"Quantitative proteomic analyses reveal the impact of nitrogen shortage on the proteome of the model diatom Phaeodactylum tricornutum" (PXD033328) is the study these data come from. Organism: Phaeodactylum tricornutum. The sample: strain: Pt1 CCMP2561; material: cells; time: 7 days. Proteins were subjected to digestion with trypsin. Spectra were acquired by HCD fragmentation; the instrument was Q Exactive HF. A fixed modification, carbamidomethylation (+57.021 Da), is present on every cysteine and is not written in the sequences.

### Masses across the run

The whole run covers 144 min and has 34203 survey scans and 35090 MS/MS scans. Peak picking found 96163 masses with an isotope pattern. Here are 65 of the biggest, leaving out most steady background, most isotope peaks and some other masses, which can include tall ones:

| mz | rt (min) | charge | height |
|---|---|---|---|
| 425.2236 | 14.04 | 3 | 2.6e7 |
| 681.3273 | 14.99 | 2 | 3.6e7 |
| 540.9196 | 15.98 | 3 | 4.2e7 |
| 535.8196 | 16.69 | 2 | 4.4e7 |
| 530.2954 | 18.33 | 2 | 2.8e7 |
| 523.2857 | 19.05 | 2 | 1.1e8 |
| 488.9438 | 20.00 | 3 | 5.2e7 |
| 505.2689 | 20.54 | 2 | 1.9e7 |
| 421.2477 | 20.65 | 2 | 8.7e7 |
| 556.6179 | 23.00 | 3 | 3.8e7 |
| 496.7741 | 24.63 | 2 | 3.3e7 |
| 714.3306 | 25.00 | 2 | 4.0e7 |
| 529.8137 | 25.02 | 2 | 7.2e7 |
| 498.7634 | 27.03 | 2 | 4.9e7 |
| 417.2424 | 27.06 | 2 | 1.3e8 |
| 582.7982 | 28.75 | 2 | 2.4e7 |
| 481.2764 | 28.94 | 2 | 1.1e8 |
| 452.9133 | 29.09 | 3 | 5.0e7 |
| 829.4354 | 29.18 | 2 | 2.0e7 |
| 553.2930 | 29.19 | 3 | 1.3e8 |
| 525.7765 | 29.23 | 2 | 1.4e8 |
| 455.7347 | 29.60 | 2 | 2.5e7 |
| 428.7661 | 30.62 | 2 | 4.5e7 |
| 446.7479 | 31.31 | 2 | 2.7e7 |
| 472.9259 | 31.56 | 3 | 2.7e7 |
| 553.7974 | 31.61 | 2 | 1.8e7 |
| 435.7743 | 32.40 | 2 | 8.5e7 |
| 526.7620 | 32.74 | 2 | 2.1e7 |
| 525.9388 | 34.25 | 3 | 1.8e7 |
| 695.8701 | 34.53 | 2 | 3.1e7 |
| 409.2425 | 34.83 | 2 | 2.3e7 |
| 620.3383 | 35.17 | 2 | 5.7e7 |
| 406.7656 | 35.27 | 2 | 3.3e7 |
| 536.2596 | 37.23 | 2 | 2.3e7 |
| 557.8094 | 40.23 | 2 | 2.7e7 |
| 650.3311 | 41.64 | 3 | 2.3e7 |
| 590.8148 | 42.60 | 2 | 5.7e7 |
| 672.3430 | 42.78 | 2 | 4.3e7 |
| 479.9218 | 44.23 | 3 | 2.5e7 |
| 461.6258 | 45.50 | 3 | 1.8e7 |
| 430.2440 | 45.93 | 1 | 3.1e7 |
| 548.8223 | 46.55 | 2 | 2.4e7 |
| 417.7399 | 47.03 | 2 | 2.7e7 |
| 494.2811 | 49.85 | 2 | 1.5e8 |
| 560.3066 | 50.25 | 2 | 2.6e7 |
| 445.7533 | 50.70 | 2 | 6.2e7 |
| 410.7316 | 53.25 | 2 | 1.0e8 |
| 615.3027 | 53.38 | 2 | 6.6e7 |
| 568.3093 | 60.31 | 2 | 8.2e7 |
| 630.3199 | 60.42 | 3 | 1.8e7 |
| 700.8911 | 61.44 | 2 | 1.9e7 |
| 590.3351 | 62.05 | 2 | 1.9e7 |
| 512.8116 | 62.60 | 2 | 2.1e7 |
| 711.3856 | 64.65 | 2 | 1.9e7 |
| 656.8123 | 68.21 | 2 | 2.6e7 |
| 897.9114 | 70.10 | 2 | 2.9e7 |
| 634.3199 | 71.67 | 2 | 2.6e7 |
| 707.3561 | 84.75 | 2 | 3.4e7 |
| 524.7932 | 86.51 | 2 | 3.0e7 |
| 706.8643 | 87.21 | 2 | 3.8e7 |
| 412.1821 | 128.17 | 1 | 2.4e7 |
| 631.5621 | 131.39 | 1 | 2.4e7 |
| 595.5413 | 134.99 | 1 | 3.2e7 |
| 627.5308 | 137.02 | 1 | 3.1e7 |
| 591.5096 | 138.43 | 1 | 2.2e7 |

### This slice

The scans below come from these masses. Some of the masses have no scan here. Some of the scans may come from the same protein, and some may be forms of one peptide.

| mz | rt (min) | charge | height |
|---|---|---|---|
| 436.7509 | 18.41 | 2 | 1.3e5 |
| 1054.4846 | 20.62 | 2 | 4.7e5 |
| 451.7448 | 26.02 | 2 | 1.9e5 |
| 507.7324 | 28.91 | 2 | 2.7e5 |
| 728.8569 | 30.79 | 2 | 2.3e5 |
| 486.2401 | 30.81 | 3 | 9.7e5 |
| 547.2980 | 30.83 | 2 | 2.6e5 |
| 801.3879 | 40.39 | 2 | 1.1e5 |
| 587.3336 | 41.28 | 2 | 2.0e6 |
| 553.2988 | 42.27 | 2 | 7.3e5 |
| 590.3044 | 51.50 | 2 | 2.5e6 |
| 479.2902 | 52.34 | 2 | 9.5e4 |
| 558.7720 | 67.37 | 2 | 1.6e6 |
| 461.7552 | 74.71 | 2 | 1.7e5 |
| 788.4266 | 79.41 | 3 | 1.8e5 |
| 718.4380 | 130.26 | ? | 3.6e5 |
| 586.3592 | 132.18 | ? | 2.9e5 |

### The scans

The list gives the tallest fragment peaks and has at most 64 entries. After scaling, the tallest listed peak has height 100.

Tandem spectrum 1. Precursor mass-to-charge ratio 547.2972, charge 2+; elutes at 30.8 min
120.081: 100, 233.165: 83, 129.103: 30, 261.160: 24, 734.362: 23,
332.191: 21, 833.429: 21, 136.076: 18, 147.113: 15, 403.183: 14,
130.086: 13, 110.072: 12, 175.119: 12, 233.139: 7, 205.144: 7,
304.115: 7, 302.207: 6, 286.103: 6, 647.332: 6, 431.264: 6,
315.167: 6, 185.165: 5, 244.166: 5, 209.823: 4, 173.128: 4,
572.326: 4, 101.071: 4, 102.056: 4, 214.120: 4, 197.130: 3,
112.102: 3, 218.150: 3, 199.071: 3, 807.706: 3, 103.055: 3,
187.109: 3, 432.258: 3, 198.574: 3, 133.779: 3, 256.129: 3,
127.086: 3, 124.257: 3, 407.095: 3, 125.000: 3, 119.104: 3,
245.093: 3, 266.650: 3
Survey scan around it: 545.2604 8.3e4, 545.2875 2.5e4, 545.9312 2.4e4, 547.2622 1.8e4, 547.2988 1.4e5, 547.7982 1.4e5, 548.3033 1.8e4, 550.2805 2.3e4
Proposed peptide: FIVSSEVNAK (confidence 99%)
Peaks accounted for: 102.056 (Imm-E); 120.081 (Imm-F); 129.103 (y1-H2O); 130.086 (y1-NH3); 147.113 (y1); 187.109 (internal VS); 214.120 (internal VN); 218.150 (y2); 233.165 (a2); 261.160 (b2); 286.103 (internal SSE-H2O); 304.115 (internal SSE); 315.167 (y3-NH3); 332.191 (y3); 403.183 (internal VSSE); 431.264 (y4); 647.332 (y6); 734.362 (y7); 833.429 (y8)

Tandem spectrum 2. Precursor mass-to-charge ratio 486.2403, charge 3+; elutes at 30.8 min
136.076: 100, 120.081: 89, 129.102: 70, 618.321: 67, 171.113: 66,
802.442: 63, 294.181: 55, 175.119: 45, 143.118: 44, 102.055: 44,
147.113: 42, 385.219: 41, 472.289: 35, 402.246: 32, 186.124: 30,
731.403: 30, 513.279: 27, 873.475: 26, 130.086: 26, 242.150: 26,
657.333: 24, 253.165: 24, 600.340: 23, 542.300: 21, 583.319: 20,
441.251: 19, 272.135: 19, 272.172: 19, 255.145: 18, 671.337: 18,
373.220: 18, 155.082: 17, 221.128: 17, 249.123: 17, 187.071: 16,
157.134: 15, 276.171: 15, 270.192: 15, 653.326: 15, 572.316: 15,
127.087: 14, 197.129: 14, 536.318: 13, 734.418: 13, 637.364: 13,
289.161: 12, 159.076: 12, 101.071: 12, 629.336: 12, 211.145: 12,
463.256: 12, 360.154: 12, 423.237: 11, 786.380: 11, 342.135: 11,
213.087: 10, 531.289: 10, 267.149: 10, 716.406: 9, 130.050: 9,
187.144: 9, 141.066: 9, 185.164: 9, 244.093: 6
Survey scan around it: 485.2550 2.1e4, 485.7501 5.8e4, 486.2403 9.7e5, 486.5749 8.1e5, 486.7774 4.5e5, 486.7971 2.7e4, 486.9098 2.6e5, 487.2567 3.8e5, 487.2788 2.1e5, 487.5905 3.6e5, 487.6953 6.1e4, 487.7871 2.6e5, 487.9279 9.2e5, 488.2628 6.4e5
Proposed peptide: VRDQTGEETFFK (confidence 99%)
Peaks accounted for: 101.071 (Imm-Q); 102.055 (Imm-E); 120.081 (b2-NH3++); 129.102 (y1-H2O); 130.086 (y1-NH3); 147.113 (y1); 221.128 (y3++); 276.171 (y2-H2O); 294.181 (y2); 423.237 (y3-H2O); 441.251 (y3); 542.300 (y4); 629.336 (a6); 653.326 (y5-H2O); 657.333 (b6); 671.337 (y5); 786.380 (b7)

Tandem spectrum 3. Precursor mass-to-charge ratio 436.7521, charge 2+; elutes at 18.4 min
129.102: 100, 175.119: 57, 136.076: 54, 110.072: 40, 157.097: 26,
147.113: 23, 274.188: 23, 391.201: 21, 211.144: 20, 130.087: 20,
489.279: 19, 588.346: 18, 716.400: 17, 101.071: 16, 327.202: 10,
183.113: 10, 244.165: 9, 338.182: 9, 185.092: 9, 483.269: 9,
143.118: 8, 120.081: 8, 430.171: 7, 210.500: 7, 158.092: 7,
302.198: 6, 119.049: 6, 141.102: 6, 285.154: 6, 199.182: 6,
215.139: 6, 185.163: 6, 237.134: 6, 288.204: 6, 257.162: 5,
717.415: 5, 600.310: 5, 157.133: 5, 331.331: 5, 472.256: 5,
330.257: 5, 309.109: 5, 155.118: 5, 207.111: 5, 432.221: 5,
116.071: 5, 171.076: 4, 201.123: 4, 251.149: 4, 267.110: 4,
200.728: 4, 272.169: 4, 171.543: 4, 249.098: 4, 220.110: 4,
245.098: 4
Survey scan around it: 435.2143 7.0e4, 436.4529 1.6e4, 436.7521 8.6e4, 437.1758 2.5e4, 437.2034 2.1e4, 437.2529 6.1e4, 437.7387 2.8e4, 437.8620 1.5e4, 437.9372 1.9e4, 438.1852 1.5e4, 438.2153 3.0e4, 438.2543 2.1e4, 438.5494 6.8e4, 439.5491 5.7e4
Proposed peptide: GVQVNSLR (confidence 99%)
Peaks accounted for: 101.071 (Imm-Q); 129.102 (a2); 157.097 (b2); 158.092 (y1-NH3); 175.119 (y1); 257.162 (a3); 285.154 (b3); 288.204 (y2); 327.202 (internal VQV); 472.256 (y4-NH3); 489.279 (y4); 588.346 (y5); 716.400 (y6)

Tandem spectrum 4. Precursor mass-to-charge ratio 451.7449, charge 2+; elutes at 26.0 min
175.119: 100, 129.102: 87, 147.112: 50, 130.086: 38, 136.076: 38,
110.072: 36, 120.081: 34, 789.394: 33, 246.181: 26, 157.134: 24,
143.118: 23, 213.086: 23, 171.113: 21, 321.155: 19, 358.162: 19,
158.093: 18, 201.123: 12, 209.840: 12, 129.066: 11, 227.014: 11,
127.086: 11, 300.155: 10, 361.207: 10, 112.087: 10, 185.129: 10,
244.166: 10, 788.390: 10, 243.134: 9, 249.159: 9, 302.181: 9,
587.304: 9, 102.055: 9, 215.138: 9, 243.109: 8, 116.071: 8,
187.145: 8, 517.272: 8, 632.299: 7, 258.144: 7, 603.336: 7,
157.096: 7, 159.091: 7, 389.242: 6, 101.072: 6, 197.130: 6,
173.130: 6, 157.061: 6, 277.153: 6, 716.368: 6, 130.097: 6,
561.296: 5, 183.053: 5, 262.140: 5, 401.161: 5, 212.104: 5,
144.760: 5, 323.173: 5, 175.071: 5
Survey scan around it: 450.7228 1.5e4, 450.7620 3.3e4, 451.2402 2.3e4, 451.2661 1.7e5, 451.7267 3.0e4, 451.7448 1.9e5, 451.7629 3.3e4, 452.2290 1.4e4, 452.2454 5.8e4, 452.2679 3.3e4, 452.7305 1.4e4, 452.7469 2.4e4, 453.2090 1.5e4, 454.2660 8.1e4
Proposed peptide: LGELEDVK (confidence 99%)
Peaks accounted for: 102.055 (Imm-E); 129.102 (y1-H2O); 130.086 (y1-NH3); 143.118 (a2); 147.112 (y1); 171.113 (b2); 246.181 (y2); 300.155 (b3); 358.162 (internal LED); 361.207 (y3); 603.336 (y5); 789.394 (y7)

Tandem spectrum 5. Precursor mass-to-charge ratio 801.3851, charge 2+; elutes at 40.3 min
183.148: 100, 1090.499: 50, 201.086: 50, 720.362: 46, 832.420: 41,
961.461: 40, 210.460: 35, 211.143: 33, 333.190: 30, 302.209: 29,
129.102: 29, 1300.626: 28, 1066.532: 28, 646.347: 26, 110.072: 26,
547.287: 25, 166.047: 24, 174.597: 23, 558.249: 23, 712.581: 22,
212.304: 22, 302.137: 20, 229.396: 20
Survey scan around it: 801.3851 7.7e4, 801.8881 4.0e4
Proposed peptide: AETPLEEGEVVDASR (confidence 99%)
Peaks accounted for: 183.148 (internal PL-CO); 201.086 (b2); 211.143 (internal PL); 302.137 (b3); 333.190 (y3); 547.287 (y5); 646.347 (y6); 832.420 (y8); 961.461 (y9); 1090.499 (y10); 1300.626 (y12)

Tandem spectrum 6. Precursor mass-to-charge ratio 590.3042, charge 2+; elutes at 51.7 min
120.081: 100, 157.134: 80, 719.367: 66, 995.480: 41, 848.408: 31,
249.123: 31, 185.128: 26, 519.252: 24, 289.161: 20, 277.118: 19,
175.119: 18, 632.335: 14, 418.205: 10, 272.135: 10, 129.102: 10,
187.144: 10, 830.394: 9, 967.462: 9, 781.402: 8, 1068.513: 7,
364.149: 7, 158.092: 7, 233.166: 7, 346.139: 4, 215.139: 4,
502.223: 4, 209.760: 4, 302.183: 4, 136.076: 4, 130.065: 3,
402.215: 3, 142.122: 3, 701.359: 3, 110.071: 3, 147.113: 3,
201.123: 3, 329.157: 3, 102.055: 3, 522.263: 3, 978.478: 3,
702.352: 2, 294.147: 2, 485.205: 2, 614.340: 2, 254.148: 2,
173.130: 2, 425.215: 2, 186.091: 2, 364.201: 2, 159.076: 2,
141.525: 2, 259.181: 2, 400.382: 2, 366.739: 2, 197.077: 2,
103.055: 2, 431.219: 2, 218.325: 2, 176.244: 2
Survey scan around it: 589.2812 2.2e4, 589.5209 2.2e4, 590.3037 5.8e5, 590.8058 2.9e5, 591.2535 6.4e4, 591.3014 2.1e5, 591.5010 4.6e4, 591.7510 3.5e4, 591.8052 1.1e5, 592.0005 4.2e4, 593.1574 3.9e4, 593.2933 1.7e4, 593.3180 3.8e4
Proposed peptide: AIFESLTENR (confidence 99%)
Peaks accounted for: 102.055 (Imm-E); 120.081 (Imm-F); 157.134 (a2); 158.092 (y1-NH3); 175.119 (y1); 185.128 (b2); 187.144 (internal LT-CO); 201.123 (internal SL); 215.139 (internal LT); 249.123 (internal FE-CO); 272.135 (y2-NH3); 277.118 (internal FE); 289.161 (y2); 346.139 (internal FES-H2O); 364.149 (internal FES); 418.205 (y3); 502.223 (y4-NH3); 519.252 (y4); 632.335 (y5); 701.359 (y6-H2O); 719.367 (y6); 830.394 (y7-H2O); 848.408 (y7); 995.480 (y8)

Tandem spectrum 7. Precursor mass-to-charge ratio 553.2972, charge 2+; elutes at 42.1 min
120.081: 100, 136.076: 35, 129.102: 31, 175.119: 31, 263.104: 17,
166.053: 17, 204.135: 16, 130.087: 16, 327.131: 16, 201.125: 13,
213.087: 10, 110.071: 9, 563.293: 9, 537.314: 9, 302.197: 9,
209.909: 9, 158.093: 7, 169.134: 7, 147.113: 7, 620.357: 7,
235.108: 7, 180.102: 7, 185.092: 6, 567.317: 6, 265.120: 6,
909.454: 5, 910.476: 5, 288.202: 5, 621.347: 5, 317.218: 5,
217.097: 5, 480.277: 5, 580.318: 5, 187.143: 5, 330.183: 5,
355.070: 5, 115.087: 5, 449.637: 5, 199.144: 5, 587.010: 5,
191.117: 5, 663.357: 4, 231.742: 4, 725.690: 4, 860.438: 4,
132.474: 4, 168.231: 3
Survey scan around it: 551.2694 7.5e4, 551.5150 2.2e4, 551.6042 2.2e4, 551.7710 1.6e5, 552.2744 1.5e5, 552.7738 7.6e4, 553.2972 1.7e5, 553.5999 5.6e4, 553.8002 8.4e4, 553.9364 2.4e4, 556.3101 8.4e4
Proposed peptide: VPDNLSYLGK (confidence 99%)
Peaks accounted for: 129.102 (y1-H2O); 130.087 (y1-NH3); 136.076 (Imm-Y); 147.113 (y1); 169.134 (a2); 204.135 (y2); 317.218 (y3); 327.131 (internal PDN); 480.277 (y4); 567.317 (y5); 909.454 (y8)

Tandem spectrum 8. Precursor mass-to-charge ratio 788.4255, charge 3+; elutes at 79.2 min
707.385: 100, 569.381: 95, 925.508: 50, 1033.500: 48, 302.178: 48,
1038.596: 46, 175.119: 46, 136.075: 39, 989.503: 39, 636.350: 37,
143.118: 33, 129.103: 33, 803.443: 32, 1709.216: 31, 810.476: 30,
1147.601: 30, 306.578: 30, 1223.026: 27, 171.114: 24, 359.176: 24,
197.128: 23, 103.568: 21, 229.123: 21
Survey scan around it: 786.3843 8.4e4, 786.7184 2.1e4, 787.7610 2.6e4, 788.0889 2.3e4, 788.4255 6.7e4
Proposed peptide: GITNLHAPNDIIIDASM(+15.99)PVVVR picked at isotope +2 (confidence 90%)
Peaks accounted for: 143.118 (a2); 171.114 (b2); 175.119 (y1); 197.128 (internal PV); 569.381 (y5); 636.350 (b6); 707.385 (b7); 803.443 (y7); 925.508 (y9-CH4SO); 989.503 (y9); 1033.500 (b10); 1038.596 (y10-CH4SO)

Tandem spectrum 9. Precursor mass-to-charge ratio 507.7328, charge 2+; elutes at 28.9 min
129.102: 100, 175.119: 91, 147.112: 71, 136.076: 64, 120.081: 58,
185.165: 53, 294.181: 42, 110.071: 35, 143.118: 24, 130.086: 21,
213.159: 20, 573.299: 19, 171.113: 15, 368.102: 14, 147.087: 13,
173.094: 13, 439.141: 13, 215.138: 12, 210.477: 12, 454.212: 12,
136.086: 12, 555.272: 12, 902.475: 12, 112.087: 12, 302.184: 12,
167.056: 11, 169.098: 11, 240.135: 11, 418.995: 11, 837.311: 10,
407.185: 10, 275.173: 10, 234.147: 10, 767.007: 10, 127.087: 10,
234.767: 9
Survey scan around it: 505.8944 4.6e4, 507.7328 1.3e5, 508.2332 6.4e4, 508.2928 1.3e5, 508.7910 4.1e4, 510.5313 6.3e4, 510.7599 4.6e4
Proposed peptide: unknown

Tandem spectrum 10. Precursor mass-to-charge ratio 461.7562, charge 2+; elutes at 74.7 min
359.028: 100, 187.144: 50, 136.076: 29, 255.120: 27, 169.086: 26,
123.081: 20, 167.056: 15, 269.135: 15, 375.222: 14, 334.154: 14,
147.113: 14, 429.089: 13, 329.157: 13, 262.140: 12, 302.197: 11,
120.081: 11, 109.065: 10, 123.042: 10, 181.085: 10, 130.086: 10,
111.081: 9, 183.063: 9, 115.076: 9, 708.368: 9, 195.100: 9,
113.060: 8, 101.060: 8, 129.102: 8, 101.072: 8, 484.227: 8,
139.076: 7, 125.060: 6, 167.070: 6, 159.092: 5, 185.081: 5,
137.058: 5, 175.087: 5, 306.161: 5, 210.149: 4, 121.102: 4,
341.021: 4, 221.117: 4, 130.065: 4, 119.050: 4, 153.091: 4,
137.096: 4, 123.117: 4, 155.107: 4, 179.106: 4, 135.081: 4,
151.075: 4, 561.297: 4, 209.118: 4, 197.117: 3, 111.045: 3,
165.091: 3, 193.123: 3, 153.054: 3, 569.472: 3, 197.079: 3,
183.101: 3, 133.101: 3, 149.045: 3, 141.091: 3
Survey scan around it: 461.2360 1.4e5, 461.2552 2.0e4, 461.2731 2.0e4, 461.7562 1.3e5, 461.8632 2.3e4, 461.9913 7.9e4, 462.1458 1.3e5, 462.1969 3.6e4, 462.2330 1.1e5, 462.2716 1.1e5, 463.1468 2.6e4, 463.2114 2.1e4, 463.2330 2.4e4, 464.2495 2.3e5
Proposed peptide: TIFWLDK (confidence 99%)
Peaks accounted for: 120.081 (Imm-F); 129.102 (y1-H2O); 130.086 (y1-NH3); 147.113 (y1); 159.092 (Imm-W); 187.144 (a2); 262.140 (y2); 375.222 (y3); 561.297 (y4); 708.368 (y5)

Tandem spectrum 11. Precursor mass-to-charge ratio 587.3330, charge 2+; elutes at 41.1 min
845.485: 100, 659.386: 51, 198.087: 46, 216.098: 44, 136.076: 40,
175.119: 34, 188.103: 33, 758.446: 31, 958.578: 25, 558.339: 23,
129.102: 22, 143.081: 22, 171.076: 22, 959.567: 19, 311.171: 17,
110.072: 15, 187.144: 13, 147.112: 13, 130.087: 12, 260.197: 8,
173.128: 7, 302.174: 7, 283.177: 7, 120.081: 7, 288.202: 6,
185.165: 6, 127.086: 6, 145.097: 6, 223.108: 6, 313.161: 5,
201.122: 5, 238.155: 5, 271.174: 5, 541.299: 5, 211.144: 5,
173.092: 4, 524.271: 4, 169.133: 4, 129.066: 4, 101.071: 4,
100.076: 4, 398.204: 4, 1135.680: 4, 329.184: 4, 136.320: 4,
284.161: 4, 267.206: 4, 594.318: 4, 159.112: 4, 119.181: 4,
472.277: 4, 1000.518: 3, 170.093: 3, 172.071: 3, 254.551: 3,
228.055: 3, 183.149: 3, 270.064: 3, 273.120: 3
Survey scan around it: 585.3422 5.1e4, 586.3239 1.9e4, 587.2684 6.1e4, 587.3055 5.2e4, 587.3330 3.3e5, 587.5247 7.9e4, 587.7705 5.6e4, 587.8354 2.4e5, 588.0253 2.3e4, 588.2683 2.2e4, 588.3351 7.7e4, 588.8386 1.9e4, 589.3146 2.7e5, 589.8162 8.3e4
Proposed peptide: NTISVTGNVLR (confidence 99%)
Peaks accounted for: 172.071 (internal GN); 173.128 (internal IS-CO); 175.119 (y1); 188.103 (a2); 198.087 (b2-H2O); 201.122 (internal IS); 216.098 (b2); 271.174 (y2-NH3); 273.120 (internal TGN); 284.161 (internal TIS-H2O); 288.202 (y2); 302.174 (internal TIS); 311.171 (b3-H2O); 329.184 (b3); 398.204 (b4-H2O); 541.299 (y5-NH3); 558.339 (y5); 659.386 (y6); 758.446 (y7); 845.485 (y8); 958.578 (y9)

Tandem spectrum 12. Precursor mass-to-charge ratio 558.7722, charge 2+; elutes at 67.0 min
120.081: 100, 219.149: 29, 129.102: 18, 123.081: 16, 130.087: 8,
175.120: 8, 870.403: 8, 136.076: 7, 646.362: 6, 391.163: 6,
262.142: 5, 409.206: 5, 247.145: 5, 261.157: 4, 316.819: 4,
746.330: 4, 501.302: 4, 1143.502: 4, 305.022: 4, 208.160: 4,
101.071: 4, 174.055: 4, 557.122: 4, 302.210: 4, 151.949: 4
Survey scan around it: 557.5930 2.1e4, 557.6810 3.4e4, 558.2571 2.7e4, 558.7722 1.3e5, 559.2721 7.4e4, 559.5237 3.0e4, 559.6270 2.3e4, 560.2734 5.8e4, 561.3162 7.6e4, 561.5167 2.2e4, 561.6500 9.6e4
Proposed peptide: VFFQDAFDK (confidence 90%)
Peaks accounted for: 101.071 (Imm-Q); 120.081 (Imm-F); 129.102 (y1-H2O); 130.087 (y1-NH3); 219.149 (a2); 247.145 (b2); 262.142 (y2); 391.163 (internal FQD); 409.206 (y3); 870.403 (y7)

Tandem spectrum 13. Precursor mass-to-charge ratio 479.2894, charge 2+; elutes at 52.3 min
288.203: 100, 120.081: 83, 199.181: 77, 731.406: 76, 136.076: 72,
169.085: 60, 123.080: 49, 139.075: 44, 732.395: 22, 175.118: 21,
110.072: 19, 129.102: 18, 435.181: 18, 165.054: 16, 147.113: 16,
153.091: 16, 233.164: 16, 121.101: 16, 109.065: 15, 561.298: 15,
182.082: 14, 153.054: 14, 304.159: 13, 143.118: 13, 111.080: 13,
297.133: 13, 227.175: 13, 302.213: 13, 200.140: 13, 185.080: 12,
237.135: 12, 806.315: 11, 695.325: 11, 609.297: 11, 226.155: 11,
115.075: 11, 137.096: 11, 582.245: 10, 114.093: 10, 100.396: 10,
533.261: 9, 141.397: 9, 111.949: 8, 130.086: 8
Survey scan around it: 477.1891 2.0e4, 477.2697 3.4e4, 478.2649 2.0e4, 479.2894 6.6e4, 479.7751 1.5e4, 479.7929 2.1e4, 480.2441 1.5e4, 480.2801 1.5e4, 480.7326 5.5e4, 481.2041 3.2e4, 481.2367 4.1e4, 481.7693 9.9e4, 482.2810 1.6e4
Proposed peptide: LIGLGTDIR (confidence 95%)
Peaks accounted for: 175.118 (y1); 199.181 (a2); 227.175 (b2); 288.203 (y2); 561.298 (y5); 731.406 (y7)

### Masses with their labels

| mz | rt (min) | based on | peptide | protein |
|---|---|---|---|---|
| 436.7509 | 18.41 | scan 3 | GVQVNSLR | SUMO |
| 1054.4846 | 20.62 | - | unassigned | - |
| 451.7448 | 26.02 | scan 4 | LGELEDVK | Isocitrate dehydrogenase (NADP(+)) (B7FVA8) |
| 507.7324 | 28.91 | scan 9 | unassigned | - |
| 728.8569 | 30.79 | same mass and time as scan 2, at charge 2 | VRDQTGEETFFK | SUMO |
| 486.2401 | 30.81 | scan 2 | VRDQTGEETFFK | SUMO |
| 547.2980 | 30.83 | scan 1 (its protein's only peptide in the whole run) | FIVSSEVNAK | Serine/threonine protein phosphatase 2A regulatory subunit (A0A8J9SHK1) (rests on one peptide) |
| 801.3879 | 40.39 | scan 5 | AETPLEEGEVVDASR | Isocitrate dehydrogenase (NADP(+)) (B7FVA8) |
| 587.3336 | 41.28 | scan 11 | NTISVTGNVLR | Isocitrate dehydrogenase (NADP(+)) (B7FVA8) |
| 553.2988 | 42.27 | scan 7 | VPDNLSYLGK | Isocitrate dehydrogenase (NADP(+)) (B7FVA8) |
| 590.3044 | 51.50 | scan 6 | AIFESLTENR | Isocitrate dehydrogenase (NADP(+)) (B7FVA8) |
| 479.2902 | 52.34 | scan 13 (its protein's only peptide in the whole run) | LIGLGTDIR | ATPase2-3A (rests on one peptide) |
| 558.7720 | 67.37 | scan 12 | VFFQDAFDK | Isocitrate dehydrogenase (NADP(+)) (B7FVA8) |
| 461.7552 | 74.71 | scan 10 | TIFWLDK | Isocitrate dehydrogenase (NADP(+)) (B7FVA8) |
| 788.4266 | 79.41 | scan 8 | GITNLHAPNDIIIDASM(+15.99)PVVVR picked at isotope +2 | Isocitrate dehydrogenase (NADP(+)) (B7FVA8) |
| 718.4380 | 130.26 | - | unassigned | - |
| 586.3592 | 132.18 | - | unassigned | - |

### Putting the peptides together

- Scans 2 and 3: 2 peptides of Small ubiquitin-like modifier (SUMO, B7G0R2). These scans cover residues 21-32 and 51-58 of its 103 residues.
- Scans 4, 5, 6, 7, 8, 10, 11 and 12: 8 peptides of Isocitrate dehydrogenase (NADP(+)) (PHATRDRAFT_45017, B7FVA8). These scans cover residues 132-141, 282-296, 343-351, 408-429, 438-445, 556-562, 609-619 and 752-761 of its 811 residues.